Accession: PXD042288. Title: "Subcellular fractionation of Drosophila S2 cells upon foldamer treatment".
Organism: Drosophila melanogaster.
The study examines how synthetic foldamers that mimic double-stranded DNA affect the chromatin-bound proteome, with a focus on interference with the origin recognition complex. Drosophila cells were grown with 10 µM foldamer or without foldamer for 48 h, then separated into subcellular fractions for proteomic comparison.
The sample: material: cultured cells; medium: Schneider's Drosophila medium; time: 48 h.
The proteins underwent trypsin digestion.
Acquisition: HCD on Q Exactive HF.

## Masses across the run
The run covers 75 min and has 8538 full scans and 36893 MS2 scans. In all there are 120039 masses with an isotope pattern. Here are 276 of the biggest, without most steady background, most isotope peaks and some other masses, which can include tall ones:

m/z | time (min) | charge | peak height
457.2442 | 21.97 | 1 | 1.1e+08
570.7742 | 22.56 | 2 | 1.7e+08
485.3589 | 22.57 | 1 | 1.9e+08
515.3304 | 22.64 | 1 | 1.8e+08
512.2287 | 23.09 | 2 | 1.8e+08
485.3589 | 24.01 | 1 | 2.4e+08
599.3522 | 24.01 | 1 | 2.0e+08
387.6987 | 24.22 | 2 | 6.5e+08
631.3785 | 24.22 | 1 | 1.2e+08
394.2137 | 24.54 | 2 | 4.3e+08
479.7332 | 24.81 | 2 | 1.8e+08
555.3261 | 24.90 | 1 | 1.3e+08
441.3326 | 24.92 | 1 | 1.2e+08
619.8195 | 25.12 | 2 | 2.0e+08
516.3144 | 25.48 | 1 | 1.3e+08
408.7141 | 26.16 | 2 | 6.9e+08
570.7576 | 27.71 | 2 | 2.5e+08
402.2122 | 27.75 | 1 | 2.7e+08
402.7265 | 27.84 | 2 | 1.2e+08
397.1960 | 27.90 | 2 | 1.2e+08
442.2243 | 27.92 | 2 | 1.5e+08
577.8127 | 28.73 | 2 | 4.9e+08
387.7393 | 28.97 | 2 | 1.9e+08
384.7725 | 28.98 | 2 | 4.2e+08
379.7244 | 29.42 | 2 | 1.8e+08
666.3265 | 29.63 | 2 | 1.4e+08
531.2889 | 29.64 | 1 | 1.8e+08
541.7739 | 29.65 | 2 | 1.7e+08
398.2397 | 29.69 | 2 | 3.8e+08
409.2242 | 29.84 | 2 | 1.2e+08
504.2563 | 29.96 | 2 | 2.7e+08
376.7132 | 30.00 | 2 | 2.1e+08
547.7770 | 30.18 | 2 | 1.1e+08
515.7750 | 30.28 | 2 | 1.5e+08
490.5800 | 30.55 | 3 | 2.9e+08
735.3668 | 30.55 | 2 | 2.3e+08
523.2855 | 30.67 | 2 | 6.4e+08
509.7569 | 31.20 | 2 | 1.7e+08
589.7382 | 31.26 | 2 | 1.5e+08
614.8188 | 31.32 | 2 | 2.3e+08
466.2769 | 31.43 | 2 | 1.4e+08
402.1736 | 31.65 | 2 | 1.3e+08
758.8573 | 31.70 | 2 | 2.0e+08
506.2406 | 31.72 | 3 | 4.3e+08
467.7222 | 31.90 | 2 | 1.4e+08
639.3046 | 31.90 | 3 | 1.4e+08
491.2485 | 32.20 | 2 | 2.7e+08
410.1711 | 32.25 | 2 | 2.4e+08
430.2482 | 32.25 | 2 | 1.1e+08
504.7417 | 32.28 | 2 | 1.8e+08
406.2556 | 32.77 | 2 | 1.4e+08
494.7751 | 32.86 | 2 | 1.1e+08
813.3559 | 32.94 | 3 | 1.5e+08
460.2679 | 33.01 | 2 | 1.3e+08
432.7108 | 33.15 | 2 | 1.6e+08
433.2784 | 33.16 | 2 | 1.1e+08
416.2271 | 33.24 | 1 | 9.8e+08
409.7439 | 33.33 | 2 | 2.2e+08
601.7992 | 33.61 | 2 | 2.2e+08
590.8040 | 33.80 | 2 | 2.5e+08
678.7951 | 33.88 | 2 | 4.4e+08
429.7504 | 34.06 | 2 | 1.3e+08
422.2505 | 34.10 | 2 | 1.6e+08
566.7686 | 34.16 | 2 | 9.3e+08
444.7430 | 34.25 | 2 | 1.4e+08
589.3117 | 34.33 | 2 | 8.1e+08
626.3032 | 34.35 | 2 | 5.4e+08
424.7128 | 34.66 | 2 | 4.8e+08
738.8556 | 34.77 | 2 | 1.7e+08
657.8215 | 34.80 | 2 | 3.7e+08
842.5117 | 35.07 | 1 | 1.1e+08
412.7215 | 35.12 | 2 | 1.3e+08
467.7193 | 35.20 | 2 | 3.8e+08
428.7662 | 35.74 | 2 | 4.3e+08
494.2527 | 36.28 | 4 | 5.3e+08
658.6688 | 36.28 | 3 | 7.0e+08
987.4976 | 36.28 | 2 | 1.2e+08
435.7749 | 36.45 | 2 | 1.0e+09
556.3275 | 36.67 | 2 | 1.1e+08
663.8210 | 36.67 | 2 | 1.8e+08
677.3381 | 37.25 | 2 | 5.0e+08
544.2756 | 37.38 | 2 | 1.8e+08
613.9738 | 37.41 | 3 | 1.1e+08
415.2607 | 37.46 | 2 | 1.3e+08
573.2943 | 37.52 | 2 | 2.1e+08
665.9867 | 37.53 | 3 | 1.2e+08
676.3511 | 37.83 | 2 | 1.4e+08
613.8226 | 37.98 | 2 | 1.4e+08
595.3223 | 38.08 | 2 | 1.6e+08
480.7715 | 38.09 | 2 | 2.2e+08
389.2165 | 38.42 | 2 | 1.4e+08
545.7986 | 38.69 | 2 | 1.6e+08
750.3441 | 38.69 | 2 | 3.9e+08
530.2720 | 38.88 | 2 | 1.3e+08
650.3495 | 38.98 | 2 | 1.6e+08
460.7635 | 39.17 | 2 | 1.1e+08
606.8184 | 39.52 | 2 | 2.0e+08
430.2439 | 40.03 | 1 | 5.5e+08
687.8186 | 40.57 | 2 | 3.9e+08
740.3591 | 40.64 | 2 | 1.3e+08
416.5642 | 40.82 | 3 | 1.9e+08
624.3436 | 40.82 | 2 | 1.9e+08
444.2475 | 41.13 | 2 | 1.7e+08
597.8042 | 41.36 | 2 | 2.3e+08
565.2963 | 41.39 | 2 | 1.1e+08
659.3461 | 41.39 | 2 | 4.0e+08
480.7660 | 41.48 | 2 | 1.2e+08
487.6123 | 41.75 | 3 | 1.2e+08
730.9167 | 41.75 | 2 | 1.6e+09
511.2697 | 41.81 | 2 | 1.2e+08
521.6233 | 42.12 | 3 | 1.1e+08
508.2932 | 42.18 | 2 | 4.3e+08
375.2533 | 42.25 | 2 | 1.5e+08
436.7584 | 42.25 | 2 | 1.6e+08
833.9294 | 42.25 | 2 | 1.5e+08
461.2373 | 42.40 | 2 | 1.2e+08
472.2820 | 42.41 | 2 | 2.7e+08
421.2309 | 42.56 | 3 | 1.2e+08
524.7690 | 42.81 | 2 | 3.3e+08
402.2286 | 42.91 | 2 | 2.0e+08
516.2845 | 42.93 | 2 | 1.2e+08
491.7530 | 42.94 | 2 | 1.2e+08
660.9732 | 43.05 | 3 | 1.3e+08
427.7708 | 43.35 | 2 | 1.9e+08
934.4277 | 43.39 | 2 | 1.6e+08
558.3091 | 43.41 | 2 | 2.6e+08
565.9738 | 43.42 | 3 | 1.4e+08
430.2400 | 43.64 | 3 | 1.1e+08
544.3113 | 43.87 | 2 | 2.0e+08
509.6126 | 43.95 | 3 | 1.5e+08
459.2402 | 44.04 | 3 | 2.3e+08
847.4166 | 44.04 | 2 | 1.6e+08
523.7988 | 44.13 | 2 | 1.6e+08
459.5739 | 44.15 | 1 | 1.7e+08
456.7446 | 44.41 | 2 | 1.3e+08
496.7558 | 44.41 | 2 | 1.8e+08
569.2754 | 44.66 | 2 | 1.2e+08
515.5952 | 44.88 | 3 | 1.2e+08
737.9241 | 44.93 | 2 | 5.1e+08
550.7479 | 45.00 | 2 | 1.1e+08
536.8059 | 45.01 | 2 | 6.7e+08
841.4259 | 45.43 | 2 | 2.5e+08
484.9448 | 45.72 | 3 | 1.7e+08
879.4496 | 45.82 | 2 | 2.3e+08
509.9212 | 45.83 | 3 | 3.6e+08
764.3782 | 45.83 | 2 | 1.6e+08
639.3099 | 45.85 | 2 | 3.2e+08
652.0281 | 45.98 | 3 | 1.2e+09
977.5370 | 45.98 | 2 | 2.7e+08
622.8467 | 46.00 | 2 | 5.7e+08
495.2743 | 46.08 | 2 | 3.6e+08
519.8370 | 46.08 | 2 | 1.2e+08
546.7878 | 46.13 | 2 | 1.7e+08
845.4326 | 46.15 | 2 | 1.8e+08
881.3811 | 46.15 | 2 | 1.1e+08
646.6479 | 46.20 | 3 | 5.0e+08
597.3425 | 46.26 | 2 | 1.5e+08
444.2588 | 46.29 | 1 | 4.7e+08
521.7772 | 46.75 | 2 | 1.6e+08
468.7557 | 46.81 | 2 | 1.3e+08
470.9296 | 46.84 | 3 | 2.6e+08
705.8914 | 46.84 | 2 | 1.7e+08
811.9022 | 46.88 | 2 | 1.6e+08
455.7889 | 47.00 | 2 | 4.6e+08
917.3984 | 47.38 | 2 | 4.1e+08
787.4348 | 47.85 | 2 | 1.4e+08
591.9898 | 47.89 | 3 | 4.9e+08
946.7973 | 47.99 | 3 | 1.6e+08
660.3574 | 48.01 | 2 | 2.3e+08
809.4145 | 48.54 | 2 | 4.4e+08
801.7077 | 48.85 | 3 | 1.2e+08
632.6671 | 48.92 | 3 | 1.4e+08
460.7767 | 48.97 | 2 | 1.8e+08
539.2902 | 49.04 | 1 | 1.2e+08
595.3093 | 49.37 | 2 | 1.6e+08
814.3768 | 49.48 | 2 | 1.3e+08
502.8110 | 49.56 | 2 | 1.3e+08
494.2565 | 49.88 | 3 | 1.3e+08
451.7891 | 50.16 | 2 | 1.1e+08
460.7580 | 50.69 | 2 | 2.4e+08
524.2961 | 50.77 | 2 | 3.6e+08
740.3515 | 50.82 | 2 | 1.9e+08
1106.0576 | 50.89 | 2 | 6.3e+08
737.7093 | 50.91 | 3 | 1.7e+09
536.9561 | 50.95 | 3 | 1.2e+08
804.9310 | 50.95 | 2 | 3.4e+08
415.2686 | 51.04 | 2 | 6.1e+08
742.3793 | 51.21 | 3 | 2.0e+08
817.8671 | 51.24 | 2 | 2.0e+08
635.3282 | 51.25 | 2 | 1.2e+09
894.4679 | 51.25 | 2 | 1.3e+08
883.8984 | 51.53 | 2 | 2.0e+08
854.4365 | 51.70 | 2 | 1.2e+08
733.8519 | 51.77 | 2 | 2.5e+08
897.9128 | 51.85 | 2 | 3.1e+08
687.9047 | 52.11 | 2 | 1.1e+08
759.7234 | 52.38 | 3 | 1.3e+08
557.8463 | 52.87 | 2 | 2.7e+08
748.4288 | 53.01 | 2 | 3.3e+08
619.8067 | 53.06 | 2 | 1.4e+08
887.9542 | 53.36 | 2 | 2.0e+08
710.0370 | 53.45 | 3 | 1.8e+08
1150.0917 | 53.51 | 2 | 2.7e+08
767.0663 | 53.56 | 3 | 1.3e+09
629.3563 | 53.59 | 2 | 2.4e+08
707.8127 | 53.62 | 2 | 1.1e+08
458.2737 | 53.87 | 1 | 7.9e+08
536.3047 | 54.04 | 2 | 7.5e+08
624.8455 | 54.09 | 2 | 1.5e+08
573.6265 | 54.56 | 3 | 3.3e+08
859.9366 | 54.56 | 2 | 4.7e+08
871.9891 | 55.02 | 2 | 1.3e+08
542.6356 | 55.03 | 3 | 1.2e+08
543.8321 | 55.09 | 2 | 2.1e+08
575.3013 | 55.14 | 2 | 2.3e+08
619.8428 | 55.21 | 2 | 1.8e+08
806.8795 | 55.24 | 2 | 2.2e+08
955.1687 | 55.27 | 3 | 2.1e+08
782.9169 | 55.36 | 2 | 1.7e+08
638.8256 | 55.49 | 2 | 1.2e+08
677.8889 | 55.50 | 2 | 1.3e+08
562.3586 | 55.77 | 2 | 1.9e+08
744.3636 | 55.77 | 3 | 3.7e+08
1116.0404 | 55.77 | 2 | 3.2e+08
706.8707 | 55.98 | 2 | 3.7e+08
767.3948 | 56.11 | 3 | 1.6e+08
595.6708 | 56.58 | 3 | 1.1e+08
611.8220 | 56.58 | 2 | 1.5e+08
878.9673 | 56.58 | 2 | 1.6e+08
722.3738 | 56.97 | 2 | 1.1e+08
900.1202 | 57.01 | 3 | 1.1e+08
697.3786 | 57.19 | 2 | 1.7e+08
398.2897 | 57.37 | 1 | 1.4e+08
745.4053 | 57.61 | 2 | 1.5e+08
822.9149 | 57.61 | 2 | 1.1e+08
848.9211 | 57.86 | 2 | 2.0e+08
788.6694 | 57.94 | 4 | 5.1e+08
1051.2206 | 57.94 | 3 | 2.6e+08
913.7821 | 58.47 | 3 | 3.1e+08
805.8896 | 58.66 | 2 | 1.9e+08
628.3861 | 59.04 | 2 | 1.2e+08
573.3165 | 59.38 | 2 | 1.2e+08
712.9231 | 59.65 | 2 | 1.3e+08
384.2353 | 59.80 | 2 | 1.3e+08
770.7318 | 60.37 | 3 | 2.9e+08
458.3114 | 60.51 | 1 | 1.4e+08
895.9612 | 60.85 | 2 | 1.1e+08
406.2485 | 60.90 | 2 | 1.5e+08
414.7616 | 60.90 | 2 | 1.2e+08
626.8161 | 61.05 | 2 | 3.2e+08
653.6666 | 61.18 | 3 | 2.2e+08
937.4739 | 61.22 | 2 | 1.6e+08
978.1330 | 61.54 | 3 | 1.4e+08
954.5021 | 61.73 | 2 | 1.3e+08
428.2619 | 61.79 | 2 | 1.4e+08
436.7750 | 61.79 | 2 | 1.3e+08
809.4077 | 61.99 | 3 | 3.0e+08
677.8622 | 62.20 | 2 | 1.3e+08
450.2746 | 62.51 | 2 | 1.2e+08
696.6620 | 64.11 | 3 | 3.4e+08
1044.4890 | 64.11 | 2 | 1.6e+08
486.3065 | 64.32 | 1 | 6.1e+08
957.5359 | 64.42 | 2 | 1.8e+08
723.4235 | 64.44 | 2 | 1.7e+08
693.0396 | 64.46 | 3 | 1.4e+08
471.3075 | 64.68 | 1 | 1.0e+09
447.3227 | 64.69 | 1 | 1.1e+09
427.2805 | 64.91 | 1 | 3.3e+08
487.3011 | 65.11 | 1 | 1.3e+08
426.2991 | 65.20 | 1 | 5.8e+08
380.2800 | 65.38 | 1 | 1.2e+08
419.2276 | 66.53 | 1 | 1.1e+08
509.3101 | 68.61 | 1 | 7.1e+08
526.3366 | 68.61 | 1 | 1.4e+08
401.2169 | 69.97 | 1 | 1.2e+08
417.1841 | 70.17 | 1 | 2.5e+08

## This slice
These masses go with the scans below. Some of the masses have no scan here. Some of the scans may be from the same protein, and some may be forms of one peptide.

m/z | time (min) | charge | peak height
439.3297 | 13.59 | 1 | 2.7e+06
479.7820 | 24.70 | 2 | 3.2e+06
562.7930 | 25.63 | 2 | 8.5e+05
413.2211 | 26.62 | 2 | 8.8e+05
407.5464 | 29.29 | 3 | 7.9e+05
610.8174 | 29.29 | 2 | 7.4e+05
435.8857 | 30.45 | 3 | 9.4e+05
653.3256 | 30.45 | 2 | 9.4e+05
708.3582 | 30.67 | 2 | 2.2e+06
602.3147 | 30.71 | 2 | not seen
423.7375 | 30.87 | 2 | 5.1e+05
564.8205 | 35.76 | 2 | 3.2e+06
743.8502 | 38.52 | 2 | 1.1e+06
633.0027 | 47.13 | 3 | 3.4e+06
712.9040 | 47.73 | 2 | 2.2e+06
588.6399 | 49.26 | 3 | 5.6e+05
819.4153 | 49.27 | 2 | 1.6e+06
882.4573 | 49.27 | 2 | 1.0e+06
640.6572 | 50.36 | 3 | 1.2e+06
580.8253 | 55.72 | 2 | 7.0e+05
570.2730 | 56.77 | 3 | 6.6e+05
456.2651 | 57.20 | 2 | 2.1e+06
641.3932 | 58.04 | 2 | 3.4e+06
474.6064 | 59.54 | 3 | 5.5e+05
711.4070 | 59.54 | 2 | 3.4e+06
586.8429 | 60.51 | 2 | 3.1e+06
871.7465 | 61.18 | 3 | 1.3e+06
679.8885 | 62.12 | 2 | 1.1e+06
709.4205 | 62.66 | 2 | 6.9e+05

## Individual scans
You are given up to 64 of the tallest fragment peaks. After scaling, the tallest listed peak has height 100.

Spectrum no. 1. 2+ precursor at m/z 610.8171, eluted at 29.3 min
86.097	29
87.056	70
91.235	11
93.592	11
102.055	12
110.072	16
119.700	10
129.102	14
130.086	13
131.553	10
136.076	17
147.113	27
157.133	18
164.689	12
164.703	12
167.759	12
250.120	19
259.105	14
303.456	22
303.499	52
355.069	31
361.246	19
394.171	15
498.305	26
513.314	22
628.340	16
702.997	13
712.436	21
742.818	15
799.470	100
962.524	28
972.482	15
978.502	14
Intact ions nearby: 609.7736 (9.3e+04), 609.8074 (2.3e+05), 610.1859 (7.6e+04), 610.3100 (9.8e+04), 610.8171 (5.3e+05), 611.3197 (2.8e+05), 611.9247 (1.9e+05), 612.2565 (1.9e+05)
Putative peptide: GSNYSTLHTLK
Match confidence: very strong, 99%
Competing matches: none found
Protein: Protein purity of essence (poe, Q9VLT5)
Identified fragments: y7 at 799.470, imm(N) at 87.056, imm(L/I) at 86.097, y8 at 962.524, y1 at 147.113, y4 at 498.305, y6 at 712.436, y3 at 361.246, imm(Y) at 136.076, imm(H) at 110.072, y1-H2O at 129.102, b3 at 259.105, y1-NH3 at 130.086

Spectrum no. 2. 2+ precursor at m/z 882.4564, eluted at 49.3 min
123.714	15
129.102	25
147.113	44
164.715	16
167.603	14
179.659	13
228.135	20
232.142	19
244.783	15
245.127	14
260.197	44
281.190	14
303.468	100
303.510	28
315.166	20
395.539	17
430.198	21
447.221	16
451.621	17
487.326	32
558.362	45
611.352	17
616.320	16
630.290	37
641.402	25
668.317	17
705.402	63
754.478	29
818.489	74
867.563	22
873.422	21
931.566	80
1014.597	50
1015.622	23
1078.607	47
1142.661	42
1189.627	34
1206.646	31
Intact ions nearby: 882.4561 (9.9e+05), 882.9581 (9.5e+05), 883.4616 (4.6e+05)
Putative peptide: AGVSDQQM[Oxidation]LLM[Oxidation]ANIIK
Match confidence: very strong, 99%
Competing matches: none found
Protein: Protein purity of essence (poe, Q9VLT5)
Identified fragments: y8 at 931.566, y7 at 818.489, y6 at 705.402, y9 at 1078.607, y5 at 558.362, y2 at 260.197, y1 at 147.113, y10-CH4SO at 1142.661, y10-NH3 at 1189.627, y4 at 487.326, y10 at 1206.646, y1-H2O at 129.102, y6-CH4SO at 641.402, b5 at 430.198, b3 at 228.135, b4 at 315.166

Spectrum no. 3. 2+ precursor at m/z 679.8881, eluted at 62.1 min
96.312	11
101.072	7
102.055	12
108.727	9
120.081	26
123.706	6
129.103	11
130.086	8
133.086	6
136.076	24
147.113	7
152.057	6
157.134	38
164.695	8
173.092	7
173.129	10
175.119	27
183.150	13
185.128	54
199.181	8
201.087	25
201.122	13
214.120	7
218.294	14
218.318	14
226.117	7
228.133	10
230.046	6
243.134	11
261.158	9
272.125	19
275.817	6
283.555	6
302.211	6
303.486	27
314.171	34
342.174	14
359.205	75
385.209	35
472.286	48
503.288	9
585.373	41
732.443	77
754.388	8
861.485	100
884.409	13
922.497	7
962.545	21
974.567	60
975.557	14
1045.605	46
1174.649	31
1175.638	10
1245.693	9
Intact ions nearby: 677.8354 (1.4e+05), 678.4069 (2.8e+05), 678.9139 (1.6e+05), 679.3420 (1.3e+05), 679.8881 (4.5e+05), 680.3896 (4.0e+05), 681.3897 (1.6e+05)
Putative peptide: LAEALEFLLPSR
Match confidence: very strong, 99%
Competing matches: none found
Protein: Ubiquitin conjugation factor E4 A (Ube4A, Q9U4F8)
Identified fragments: y7 at 861.485, y6 at 732.443, y3 at 359.205, y8 at 974.567, b2 at 185.128, y4 at 472.286, y9 at 1045.605, y5 at 585.373, a2 at 157.134, b4 at 385.209, b3 at 314.171, y10 at 1174.649, y1 at 175.119, imm(F) at 120.081, internal AE at 201.087, internal AEA at 272.125, y3-NH3 at 342.174, imm(E) at 102.055, internal LE at 243.134, y11 at 1245.693, internal FL at 261.158, internal LEFL at 503.288, internal AE-CO at 173.092

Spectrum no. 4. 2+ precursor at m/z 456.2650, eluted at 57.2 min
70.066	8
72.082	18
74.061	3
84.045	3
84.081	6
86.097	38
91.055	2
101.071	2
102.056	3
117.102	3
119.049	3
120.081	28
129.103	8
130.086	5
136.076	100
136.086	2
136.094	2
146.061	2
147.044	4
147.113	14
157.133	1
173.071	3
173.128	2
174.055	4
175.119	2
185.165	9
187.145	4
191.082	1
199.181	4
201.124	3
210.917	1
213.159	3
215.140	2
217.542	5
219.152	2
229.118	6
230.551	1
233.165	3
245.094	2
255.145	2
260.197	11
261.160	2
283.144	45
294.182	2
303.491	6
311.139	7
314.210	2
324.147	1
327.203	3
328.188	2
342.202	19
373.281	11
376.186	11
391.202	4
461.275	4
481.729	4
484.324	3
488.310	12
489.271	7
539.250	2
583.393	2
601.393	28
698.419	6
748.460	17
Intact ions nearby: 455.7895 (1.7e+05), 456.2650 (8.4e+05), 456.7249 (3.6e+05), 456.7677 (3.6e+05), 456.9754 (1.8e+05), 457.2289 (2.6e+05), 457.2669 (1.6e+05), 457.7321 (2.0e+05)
Putative peptide: YFIDLLK
Match confidence: very strong, 99%
Competing matches: none found
Protein: Protein purity of essence (poe, Q9VLT5)
Identified fragments: imm(Y) at 136.076, a2 at 283.144, imm(L/I) at 86.097, y5 at 601.393, imm(F) at 120.081, internal IDL at 342.202, y6 at 748.460, y1 at 147.113, y4 at 488.310, y3 at 373.281, internal FID at 376.186, y2 at 260.197, y1-H2O at 129.103, b2 at 311.139, internal FIDL at 489.271, internal ID at 229.118, imm(K-NH3) at 84.081, y1-NH3 at 130.086, internal ID-CO at 201.124, internal FI-CO at 233.165, internal FI at 261.160, b4 at 539.250

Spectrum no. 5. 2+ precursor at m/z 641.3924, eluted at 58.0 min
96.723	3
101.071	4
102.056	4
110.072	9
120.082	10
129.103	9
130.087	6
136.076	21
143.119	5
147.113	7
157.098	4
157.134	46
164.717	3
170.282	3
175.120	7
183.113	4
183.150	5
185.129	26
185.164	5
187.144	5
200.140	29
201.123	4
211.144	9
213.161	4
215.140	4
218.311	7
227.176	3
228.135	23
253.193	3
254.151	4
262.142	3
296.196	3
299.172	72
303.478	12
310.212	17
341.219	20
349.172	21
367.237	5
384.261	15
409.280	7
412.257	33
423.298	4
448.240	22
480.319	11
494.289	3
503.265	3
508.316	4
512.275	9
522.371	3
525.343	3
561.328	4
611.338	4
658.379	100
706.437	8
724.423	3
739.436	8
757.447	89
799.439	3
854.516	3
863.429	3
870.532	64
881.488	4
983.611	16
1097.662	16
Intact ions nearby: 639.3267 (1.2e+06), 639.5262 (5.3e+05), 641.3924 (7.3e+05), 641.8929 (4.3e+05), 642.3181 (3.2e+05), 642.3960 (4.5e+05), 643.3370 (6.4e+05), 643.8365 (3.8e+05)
Putative peptide: ALNLIVPIVSDK
Match confidence: very strong, 99%
Competing matches: none found
Protein: Protein purity of essence (poe, Q9VLT5)
Identified fragments: y6 at 658.379, y7 at 757.447, b3 at 299.172, y8 at 870.532, a2 at 157.134, b4 at 412.257, internal LN-CO at 200.140, b2 at 185.129, internal LN at 228.135, y4 at 448.240, y3 at 349.172, internal LNL at 341.219, internal IVP at 310.212, y9 at 983.611, y10 at 1097.662, a4 at 384.261, internal PIVSD at 512.275, internal PI at 211.144, y1-H2O at 129.103, y7-H2O at 739.436, internal VPIV at 409.280, y1 at 147.113, y1-NH3 at 130.087, internal IV-CO at 185.164, internal PI-CO at 183.150, internal IV at 213.161, y5 at 561.328, b5-NH3 at 508.316, internal LIVP at 423.298, b5 at 525.343, y2 at 262.142, internal LI at 227.176

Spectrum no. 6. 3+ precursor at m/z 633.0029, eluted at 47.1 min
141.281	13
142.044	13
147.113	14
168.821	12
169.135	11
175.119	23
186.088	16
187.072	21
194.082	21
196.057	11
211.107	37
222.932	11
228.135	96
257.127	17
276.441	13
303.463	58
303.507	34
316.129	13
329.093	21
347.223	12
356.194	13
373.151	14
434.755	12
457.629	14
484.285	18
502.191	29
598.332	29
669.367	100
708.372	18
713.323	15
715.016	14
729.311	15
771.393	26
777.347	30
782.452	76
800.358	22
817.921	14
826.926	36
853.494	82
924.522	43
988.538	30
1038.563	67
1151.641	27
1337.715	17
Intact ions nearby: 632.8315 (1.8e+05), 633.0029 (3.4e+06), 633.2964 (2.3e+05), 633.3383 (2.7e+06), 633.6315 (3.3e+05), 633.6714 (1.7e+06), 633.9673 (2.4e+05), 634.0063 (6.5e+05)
Putative peptide: VQQGFGELNAAIANHSIK
Match confidence: very strong, 99%
Competing matches: none found
Protein: Protein purity of essence (poe, Q9VLT5)
Identified fragments: y6 at 669.367, b2 at 228.135, y8 at 853.494, y7 at 782.452, y10 at 1038.563, y9 at 924.522, b2-NH3 at 211.107, y16-NH3++ at 826.926, y5 at 598.332, y11 at 1151.641, y15++ at 771.393, internal GE at 187.072, y4 at 484.285, y13 at 1337.715, internal QG at 186.088, b7-NH3 at 729.311, y1 at 147.113, b3 at 356.194, y3 at 347.223

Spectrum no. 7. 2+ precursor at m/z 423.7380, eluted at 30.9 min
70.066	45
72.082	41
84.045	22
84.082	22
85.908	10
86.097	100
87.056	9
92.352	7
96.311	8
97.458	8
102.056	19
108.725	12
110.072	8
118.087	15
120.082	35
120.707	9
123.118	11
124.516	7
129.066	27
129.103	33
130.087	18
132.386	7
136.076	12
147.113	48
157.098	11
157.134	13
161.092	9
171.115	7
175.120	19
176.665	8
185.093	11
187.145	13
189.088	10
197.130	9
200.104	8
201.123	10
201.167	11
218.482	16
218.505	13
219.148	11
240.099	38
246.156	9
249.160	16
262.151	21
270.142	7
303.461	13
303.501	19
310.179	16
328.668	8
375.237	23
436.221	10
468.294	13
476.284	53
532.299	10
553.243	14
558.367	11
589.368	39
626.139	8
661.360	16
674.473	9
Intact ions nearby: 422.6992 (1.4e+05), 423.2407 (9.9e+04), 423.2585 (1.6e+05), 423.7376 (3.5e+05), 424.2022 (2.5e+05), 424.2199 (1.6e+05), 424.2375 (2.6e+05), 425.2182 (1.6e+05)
Putative peptide: EQLTLSR
Match confidence: weak, 45%
Competing matches: EQITLSR (weak, 45%)
These differ only by I and L, which have the same mass.
Protein: Lysosomal-trafficking regulator (mv, Q9W060)
Identified fragments for the first candidate: imm(L/I) at 86.097, y4 at 476.284, y5 at 589.368, b2-H2O at 240.099, y3 at 375.237, imm(E-H2O) at 84.045, y2 at 262.151, y1 at 175.120, a1 at 102.056

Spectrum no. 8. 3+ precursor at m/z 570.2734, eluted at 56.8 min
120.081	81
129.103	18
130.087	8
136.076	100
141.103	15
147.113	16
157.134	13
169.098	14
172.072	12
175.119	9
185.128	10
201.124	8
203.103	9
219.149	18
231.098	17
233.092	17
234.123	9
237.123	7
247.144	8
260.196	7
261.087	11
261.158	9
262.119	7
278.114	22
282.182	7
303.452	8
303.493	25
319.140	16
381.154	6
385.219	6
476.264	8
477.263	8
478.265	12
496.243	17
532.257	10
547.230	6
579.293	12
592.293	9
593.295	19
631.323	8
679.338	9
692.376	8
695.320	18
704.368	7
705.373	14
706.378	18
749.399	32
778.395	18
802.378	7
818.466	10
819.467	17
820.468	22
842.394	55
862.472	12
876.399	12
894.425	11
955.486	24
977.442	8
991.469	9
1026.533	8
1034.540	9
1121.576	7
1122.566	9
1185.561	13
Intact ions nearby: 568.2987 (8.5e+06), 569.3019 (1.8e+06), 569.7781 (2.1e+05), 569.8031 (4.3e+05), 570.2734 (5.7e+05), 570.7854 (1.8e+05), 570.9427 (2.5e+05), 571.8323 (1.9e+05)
Putative peptide: YNFVTEIFYM[Oxidation]THK
Match confidence: very strong, 99%
Competing matches: none found
Protein: Ubiquitin conjugation factor E4 A (Ube4A, Q9U4F8)
Identified fragments: imm(Y) at 136.076, imm(F) at 120.081, y6 at 842.394, y7 at 955.486, b2 at 278.114, y9++ at 593.295, y5 at 695.320, y6-CH4SO at 778.395, y1-H2O at 129.103, y1 at 147.113, y9 at 1185.561, b2-NH3 at 261.087, y4 at 532.257, y5-CH4SO at 631.323, y1-NH3 at 130.087, y3 at 385.219

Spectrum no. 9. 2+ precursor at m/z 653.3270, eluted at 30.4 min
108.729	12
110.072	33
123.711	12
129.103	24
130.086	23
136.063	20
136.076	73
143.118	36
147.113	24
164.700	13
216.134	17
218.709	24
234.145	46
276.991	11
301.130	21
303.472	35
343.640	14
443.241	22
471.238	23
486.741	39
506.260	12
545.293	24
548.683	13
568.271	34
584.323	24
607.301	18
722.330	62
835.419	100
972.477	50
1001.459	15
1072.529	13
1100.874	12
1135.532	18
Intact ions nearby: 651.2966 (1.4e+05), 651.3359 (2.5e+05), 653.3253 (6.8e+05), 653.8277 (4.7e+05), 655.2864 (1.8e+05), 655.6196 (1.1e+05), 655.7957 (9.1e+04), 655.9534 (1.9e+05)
Putative peptide: GIYHLDTNSASK
Match confidence: very strong, 99%
Competing matches: none found
Protein: Protein purity of essence (poe, Q9VLT5)
Identified fragments: y8 at 835.419, imm(Y) at 136.076, y7 at 722.330, y9 at 972.477, y2 at 234.145, y9++ at 486.741, a2 at 143.118, y10++ at 568.271, imm(H) at 110.072, y1-H2O at 129.103, b5 at 584.323, y1 at 147.113, b4 at 471.238, y1-NH3 at 130.086, a4 at 443.241, internal YH at 301.130, y6 at 607.301, y10 at 1135.532, y2-H2O at 216.134, b9 at 1001.459, y5 at 506.260

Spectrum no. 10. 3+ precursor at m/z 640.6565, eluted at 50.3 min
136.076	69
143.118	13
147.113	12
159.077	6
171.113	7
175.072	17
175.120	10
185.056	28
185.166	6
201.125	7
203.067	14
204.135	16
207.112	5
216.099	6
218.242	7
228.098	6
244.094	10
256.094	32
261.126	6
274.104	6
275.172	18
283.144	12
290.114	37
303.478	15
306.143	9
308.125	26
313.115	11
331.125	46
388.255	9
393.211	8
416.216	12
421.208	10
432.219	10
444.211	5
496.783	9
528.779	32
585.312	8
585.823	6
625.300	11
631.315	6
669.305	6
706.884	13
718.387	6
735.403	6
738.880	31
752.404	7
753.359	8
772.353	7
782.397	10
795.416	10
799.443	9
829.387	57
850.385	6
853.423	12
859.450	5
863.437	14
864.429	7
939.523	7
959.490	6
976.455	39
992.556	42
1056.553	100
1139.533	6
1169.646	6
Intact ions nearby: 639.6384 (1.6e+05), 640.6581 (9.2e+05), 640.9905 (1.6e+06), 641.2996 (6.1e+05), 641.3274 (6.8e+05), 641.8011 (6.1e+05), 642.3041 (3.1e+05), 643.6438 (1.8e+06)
Putative peptide: DSAGIGSYLPSHM[Oxidation]SLLAGK
Match confidence: very strong, 99%
Competing matches: none found
Protein: Protein purity of essence (poe, Q9VLT5)
Identified fragments: y10 at 1056.553, imm(Y) at 136.076, b4 at 331.125, y10-CH4SO at 992.556, internal GSY-H2O at 290.114, b3-H2O at 256.094, y10++ at 528.779, y14++ at 738.880, b2-H2O at 185.056, internal GSY at 308.125, y3 at 275.172, a2 at 175.072, y2 at 204.135, b2 at 203.067, y14-CH4SO++ at 706.884, internal GI-CO at 143.118, y1 at 147.113, a5 at 416.216, b4-H2O at 313.115, y15++ at 795.416, internal IGSY at 421.208, y10-CH4SO++ at 496.783, y4 at 388.255, y11++ at 585.312, internal GI at 171.113, internal SL at 201.125, internal PSHM[Oxidation]SL at 669.305, y9 at 959.490, y11 at 1169.646, y7-NH3 at 718.387, y7 at 735.403, internal SA at 159.077, b3 at 274.104, internal SAG at 216.099, b5 at 444.211, y17++ at 859.450

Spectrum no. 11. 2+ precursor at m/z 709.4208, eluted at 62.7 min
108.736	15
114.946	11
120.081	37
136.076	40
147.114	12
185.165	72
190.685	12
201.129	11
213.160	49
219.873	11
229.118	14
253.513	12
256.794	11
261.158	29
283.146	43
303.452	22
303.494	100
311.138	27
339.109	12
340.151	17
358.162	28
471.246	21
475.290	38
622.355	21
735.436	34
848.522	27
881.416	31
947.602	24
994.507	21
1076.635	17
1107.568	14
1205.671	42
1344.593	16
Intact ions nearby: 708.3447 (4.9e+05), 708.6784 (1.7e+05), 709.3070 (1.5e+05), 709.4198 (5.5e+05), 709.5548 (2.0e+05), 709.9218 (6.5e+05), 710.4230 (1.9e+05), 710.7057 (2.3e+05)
Putative peptide: LVEEVLLFTLNK
Match confidence: very strong, 99%
Competing matches: none found
Protein: Ubiquitin conjugation factor E4 A (Ube4A, Q9U4F8)
Identified fragments: a2 at 185.165, b2 at 213.160, y10 at 1205.671, y4 at 475.290, imm(F) at 120.081, y6 at 735.436, y2 at 261.158, internal VEE at 358.162, y7 at 848.522, y8 at 947.602, y5 at 622.355, b4 at 471.246, y9 at 1076.635, internal VEE-H2O at 340.151, internal VE at 229.118, y1 at 147.114

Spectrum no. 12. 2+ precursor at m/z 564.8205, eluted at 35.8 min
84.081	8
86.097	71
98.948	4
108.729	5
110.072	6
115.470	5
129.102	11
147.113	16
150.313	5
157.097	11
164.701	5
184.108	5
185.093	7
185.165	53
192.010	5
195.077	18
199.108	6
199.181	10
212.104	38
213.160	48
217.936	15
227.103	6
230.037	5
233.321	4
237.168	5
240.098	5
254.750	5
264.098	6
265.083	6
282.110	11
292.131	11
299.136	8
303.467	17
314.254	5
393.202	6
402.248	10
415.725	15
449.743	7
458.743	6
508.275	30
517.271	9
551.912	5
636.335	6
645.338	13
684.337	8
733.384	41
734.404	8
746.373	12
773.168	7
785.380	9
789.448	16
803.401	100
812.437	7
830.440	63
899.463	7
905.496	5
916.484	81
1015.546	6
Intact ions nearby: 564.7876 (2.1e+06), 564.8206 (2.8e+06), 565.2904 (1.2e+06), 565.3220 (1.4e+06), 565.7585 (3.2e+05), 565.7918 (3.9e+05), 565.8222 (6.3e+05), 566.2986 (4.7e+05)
Putative peptide: VLIGTQDVQR
Match confidence: very strong, 99%
Competing matches: none found
Protein: Protein purity of essence (poe, Q9VLT5)
Identified fragments: y7 at 803.401, y8 at 916.484, imm(L/I) at 86.097, a2 at 185.165, b2 at 213.160, y5 at 645.338, y6 at 746.373, y3 at 402.248, y7-H2O at 785.380, y4 at 517.271, y8-NH3 at 899.463, y8-H2O++ at 449.743, y7-H2O++ at 393.202, y8++ at 458.743
Probably co-isolated: NPSPPFDQVK (2+), giving y1 at 147.113, b2 at 212.104, b3 at 299.136, y5 at 636.335, y6 at 733.384, y7 at 830.440

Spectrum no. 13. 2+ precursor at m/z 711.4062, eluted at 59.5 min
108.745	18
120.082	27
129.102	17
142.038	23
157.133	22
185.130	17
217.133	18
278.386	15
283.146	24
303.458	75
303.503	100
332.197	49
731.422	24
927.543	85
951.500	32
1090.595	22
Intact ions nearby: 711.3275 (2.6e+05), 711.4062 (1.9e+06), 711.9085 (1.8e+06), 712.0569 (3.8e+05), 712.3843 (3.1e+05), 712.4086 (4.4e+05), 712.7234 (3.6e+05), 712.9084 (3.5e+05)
Putative peptide: AIFYPVLTELQK
Match confidence: strong, 90%
Competing matches: none found
Protein: Ubiquitin conjugation factor E4 A (Ube4A, Q9U4F8)
Identified fragments: y8 at 927.543, b3 at 332.197, imm(F) at 120.082, y6 at 731.422, y9 at 1090.595, a2 at 157.133, y1-H2O at 129.102, b2 at 185.130

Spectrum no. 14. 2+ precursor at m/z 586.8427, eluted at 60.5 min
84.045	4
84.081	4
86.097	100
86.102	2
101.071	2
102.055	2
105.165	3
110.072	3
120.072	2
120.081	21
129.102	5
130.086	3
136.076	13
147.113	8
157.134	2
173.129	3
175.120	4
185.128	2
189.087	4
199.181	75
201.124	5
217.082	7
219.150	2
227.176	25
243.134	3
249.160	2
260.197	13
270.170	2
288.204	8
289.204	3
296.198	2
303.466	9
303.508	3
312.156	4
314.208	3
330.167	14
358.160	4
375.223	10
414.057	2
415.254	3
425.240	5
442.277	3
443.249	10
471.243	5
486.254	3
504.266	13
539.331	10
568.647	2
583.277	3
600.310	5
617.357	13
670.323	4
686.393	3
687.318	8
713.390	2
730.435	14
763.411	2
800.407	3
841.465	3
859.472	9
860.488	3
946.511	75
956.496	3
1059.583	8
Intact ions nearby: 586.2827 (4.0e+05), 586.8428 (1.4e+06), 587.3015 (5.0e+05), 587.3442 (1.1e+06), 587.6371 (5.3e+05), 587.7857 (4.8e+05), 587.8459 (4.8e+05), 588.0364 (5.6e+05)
Putative peptide: LLSELIEDLK
Match confidence: very strong, 99%
Competing matches: none found
Protein: Protein purity of essence (poe, Q9VLT5)
Identified fragments: imm(L/I) at 86.097, y8 at 946.511, a2 at 199.181, b2 at 227.176, y6 at 730.435, internal LSE at 330.167, y5 at 617.357, y4 at 504.266, y2 at 260.197, y3 at 375.223, b4 at 443.249, y7 at 859.472, y1 at 147.113, y9 at 1059.583, internal SE at 217.082, y1-H2O at 129.102, b4-H2O at 425.240, internal LIED at 471.243, internal LS at 201.124, imm(K-NH3) at 84.081, internal IED at 358.160, internal LSE-H2O at 312.156, imm(E-H2O) at 84.045, internal SE-CO at 189.087, internal LS-CO at 173.129, internal EL at 243.134, b3 at 314.208, y4-H2O at 486.254, a4 at 415.254, y1-NH3 at 130.086, y7-H2O at 841.465, imm(E) at 102.055, b3-H2O at 296.198

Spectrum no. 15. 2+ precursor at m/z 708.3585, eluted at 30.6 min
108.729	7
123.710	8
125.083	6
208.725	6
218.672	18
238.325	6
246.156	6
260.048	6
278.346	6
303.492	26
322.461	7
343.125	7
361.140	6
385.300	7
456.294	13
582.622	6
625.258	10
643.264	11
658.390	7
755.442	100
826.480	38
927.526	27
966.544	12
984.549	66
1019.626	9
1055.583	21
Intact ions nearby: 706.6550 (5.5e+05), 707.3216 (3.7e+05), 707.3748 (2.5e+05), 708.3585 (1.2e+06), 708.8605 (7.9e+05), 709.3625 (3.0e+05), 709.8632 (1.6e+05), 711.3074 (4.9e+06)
Putative peptide: SGSEAGTAPTTPIAR
Match confidence: very strong, 99%
Competing matches: none found
Protein: Protein purity of essence (poe, Q9VLT5)
Identified fragments: y7 at 755.442, y10 at 984.549, y8 at 826.480, y9 at 927.526, y11 at 1055.583, y4 at 456.294, y10-H2O at 966.544, b8-H2O at 643.264, b4-H2O at 343.125, y6 at 658.390, y2 at 246.156

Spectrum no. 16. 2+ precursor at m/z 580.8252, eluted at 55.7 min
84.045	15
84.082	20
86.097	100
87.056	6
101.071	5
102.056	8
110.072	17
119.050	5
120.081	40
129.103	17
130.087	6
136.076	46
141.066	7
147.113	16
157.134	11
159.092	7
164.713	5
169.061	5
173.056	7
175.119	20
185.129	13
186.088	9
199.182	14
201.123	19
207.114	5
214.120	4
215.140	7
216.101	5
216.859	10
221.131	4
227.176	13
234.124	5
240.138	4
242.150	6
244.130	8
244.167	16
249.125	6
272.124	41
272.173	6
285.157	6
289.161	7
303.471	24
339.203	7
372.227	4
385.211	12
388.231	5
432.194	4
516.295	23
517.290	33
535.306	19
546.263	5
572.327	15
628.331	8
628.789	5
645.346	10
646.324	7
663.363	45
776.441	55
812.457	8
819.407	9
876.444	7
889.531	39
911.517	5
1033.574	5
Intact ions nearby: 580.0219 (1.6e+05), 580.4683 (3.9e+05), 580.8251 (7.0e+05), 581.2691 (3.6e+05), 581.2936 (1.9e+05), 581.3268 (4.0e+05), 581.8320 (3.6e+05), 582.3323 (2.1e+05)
Putative peptide: DGVLLQFVNR
Match confidence: very strong, 99%
Competing matches: none found
Protein: Protein purity of essence (poe, Q9VLT5)
Identified fragments: imm(L/I) at 86.097, y6 at 776.441, y5 at 663.363, b3 at 272.124, imm(F) at 120.081, y7 at 889.531, y4-H2O at 517.290, y1 at 175.119, y4 at 535.306, imm(Q-NH3) at 84.045, internal LL-CO at 199.182, internal LL at 227.176, b4 at 385.211, a3 at 244.130, y2 at 289.161, b2 at 173.056, y5-NH3 at 646.324, internal LQ at 242.150, imm(N) at 87.056, y3 at 388.231, imm(Q) at 101.071, internal VN at 214.120

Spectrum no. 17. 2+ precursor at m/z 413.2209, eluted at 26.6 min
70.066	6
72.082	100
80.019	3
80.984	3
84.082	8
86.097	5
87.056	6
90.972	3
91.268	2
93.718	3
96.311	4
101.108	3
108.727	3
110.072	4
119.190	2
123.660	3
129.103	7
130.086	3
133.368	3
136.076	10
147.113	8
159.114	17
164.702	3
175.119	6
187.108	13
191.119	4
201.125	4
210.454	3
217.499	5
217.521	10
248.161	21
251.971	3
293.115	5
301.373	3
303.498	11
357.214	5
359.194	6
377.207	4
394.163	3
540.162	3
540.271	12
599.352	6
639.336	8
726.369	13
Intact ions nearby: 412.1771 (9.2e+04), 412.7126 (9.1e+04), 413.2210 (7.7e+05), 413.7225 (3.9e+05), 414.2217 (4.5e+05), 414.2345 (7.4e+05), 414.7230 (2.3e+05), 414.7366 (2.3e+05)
Putative peptide: VSVYETK
Match confidence: very strong, 99%
Competing matches: none found
Protein: Protein purity of essence (poe, Q9VLT5)
Identified fragments: imm(V) at 72.082, y2 at 248.161, a2 at 159.114, y6 at 726.369, b2 at 187.108, y4 at 540.271, imm(Y) at 136.076, imm(K-NH3) at 84.082, y1 at 147.113, y5 at 639.336, y1-H2O at 129.103, y3-H2O at 359.194, internal YE at 293.115, y3 at 377.207, internal YET at 394.163, y1-NH3 at 130.086, imm(K) at 101.108

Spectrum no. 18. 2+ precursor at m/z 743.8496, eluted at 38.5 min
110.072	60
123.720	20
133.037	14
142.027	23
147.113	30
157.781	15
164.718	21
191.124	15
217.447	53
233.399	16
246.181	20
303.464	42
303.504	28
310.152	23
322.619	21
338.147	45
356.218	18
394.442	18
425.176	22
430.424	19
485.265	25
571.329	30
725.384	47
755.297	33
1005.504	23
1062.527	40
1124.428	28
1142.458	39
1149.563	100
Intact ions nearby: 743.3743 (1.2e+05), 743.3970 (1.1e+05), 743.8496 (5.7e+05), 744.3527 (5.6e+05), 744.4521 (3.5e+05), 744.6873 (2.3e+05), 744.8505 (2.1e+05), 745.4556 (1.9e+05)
Putative peptide: [Acetyl]-SAHSGGTDWNSVVK
Match confidence: very strong, 99%
Competing matches: none found
Protein: Protein purity of essence (poe, Q9VLT5)
Identified fragments: y11 at 1149.563, imm(H) at 110.072, b3 at 338.147, y10 at 1062.527, b11 at 1142.458, b8 at 755.297, y1 at 147.113, b11-H2O at 1124.428, y9 at 1005.504, a3 at 310.152, b4 at 425.176, y2 at 246.181

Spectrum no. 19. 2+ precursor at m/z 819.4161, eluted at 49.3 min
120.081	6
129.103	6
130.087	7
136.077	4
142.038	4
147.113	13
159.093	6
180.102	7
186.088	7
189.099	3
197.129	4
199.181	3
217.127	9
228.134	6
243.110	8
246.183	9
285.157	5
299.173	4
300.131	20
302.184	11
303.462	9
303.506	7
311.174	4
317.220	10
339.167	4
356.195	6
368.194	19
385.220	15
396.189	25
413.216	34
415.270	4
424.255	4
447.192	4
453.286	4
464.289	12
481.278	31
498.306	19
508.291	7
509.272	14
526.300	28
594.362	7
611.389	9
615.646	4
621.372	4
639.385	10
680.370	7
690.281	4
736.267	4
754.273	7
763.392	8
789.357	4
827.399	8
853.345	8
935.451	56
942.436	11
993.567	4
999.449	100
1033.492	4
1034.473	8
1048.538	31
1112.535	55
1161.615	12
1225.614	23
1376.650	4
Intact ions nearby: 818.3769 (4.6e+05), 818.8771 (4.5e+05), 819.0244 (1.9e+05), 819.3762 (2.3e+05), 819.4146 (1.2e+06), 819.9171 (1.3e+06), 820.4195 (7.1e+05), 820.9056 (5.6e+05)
Putative peptide: IGGGQLIGDM[Oxidation]SEFAVK
Match confidence: very strong, 99%
Competing matches: none found
Protein: Ubiquitin conjugation factor E4 A (Ube4A, Q9U4F8)
Identified fragments: y9 at 999.449, y9-CH4SO at 935.451, y10 at 1112.535, b5 at 413.216, y10-CH4SO at 1048.538, b6 at 526.300, b5-NH3 at 396.189, y11 at 1225.614, internal GGGQ at 300.131, a6 at 498.306, a5 at 385.220, b6-NH3 at 509.272, y1 at 147.113, y4 at 464.289, y11-CH4SO at 1161.615, y8 at 942.436, b7 at 639.385, y3 at 317.220, a7 at 611.389, y2 at 246.183, y7 at 827.399, internal GGQ at 243.110, b6-H2O at 508.291, internal GQ at 186.088, y6 at 680.370, y1-NH3 at 130.087, imm(F) at 120.081, internal GGQL at 356.195, b3 at 228.134, y1-H2O at 129.103, b4 at 285.157, internal GQL at 299.173, b7-H2O at 621.372

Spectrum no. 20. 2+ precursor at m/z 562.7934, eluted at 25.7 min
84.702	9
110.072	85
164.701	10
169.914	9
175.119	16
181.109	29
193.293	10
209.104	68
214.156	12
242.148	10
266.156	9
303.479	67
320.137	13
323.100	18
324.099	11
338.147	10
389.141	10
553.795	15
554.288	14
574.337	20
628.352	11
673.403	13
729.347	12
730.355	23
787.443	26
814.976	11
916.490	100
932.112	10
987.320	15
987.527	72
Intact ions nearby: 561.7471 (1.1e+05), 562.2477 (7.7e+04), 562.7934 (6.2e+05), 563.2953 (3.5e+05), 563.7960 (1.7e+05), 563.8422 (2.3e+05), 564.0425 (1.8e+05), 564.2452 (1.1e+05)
Putative peptide: HAENVSAQLR
Match confidence: very strong, 99%
Competing matches: none found
Protein: Protein purity of essence (poe, Q9VLT5)
Identified fragments: y8 at 916.490, imm(H) at 110.072, y9 at 987.527, b2 at 209.104, a2 at 181.109, y7 at 787.443, y5 at 574.337, y1 at 175.119, p-H2O++ at 553.795, p-NH3++ at 554.288, b3-H2O at 320.137, y6 at 673.403, b3 at 338.147

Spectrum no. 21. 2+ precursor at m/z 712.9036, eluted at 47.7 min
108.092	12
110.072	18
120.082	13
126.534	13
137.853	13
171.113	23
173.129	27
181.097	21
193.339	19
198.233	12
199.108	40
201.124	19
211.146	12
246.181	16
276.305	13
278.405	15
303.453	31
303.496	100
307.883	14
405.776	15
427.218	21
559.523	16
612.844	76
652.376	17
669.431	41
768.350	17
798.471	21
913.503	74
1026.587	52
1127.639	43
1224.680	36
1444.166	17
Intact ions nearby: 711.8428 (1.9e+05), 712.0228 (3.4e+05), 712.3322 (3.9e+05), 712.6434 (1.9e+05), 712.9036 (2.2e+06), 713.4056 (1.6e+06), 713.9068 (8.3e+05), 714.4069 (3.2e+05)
Putative peptide: VTPTLDEPVNIVK
Match confidence: very strong, 99%
Competing matches: none found
Protein: Protein purity of essence (poe, Q9VLT5)
Identified fragments: y11++ at 612.844, y8 at 913.503, y9 at 1026.587, y10 at 1127.639, y6 at 669.431, internal TP at 199.108, y11 at 1224.680, a2 at 173.129, internal TP-CO at 171.113, y7 at 798.471, internal TP-H2O at 181.097, internal PTLD at 427.218, b2 at 201.124, y2 at 246.181

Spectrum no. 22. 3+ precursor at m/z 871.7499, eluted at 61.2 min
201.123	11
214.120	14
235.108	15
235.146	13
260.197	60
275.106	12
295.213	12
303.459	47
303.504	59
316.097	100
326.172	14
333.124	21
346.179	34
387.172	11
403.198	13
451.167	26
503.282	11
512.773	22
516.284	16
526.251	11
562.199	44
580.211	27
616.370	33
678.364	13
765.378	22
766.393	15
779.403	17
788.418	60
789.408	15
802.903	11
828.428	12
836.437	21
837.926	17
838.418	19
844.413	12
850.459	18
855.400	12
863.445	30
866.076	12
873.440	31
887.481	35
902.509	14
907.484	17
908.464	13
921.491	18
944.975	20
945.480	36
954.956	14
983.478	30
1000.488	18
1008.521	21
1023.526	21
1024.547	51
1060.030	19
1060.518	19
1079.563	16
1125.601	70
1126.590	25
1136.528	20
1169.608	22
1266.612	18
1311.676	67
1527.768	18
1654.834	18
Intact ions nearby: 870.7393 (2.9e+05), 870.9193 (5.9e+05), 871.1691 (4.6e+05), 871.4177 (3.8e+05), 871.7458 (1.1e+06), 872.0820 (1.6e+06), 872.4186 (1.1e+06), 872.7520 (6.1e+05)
Putative peptide: QGM[Oxidation]YTQYAETLWTHVGDIGADIK
Match confidence: very strong, 99%
Competing matches: none found
Protein: Protein purity of essence (poe, Q9VLT5)
Identified fragments: b3-NH3 at 316.097, y11 at 1125.601, y12 at 1311.676, y2 at 260.197, y8 at 788.418, y10 at 1024.547, y17++ 13C at 945.480, y9 at 887.481, y6 at 616.370, y16++ at 863.445, b5-NH3 at 580.211, y10++ at 512.773, b3 at 333.124, y17++ at 944.975, y18-NH3++ at 1000.488, y15 at 1654.834, internal YA at 235.108, p-NH3+++ at 866.076, y5 at 503.282

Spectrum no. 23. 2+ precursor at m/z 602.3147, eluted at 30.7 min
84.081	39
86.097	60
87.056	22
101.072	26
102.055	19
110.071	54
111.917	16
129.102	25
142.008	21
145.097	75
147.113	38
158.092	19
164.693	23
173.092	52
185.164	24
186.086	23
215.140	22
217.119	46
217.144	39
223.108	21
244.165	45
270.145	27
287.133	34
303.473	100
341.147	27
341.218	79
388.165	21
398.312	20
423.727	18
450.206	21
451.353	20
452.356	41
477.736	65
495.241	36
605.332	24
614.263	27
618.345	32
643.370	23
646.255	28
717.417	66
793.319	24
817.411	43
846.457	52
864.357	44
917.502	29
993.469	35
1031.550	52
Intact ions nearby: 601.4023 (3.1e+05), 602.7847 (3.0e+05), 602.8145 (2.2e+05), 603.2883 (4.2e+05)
Putative peptide: TANAEVETQLK
Match confidence: very strong, 99%
Competing matches: none found
Protein: Protein purity of essence (poe, Q9VLT5)
Identified fragments: a2 at 145.097, y6 at 717.417, imm(L/I) at 86.097, y7 at 846.457, b2 at 173.092, y9 at 1031.550, imm(K-NH3) at 84.081, y1 at 147.113, b3 at 287.133, y5 at 618.345, y8 at 917.502, b4-NH3 at 341.147, imm(Q) at 101.072, y1-H2O at 129.102, imm(N) at 87.056, imm(E) at 102.055, y7++ at 423.727
Probably co-isolated: SYHEEFAPPK (2+), giving y2 at 244.165, y3 at 341.218, b6 at 793.319, y7 at 817.411, b7 at 864.357

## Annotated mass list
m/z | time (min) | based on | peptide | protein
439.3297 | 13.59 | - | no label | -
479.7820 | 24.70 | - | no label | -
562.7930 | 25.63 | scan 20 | HAENVSAQLR | poe
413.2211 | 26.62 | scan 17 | VSVYETK | poe
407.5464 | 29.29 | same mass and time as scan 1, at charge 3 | GSNYSTLHTLK | poe
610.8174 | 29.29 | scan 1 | GSNYSTLHTLK | poe
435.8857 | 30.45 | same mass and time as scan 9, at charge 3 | GIYHLDTNSASK | poe
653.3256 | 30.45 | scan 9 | GIYHLDTNSASK | poe
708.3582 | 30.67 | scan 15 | SGSEAGTAPTTPIAR | poe
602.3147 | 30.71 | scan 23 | TANAEVETQLK | poe
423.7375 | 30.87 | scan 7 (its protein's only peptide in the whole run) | EQLTLSR (I or L uncertain) | mv (rests on one peptide)
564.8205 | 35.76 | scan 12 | VLIGTQDVQR | poe
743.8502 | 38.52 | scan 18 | [Acetyl]-SAHSGGTDWNSVVK | poe
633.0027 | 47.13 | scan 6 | VQQGFGELNAAIANHSIK | poe
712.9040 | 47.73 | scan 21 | VTPTLDEPVNIVK | poe
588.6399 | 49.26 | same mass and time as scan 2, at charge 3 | AGVSDQQM[Oxidation]LLM[Oxidation]ANIIK | poe
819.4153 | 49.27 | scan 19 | IGGGQLIGDM[Oxidation]SEFAVK | Ube4A
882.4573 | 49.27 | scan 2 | AGVSDQQM[Oxidation]LLM[Oxidation]ANIIK | poe
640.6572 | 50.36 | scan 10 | DSAGIGSYLPSHM[Oxidation]SLLAGK | poe
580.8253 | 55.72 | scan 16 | DGVLLQFVNR | poe
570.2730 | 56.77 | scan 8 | YNFVTEIFYM[Oxidation]THK | Ube4A
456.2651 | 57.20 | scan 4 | YFIDLLK | poe
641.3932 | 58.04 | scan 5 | ALNLIVPIVSDK | poe
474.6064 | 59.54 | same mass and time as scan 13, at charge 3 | AIFYPVLTELQK | Ube4A
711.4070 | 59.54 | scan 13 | AIFYPVLTELQK | Ube4A
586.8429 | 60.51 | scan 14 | LLSELIEDLK | poe
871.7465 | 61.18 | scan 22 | QGM[Oxidation]YTQYAETLWTHVGDIGADIK | poe
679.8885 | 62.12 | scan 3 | LAEALEFLLPSR | Ube4A
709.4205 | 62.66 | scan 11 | LVEEVLLFTLNK | Ube4A

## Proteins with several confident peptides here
- Scans 1, 2, 4, 5, 6, 9, 10, 12, 14, 15, 16, 17, 18, 20, 21, 22 and 23: 17 peptides of Protein purity of essence (poe, Q9VLT5). These scans cover residues 2-15, 98-104, 432-446, 452-479, 649-664, 1065-1087, 1230-1241, 1304-1314, 1332-1342, 1728-1737, 1872-1890, 2273-2284, 2507-2516, 2691-2700, 2766-2778 and 2812-2818 of its 5322 residues.
- Scans 3, 8, 11, 13 and 19: 5 peptides of Ubiquitin conjugation factor E4 A (Ube4A, Q9U4F8). These scans cover residues 26-37, 186-197, 417-429, 612-623 and 882-897 of its 993 residues.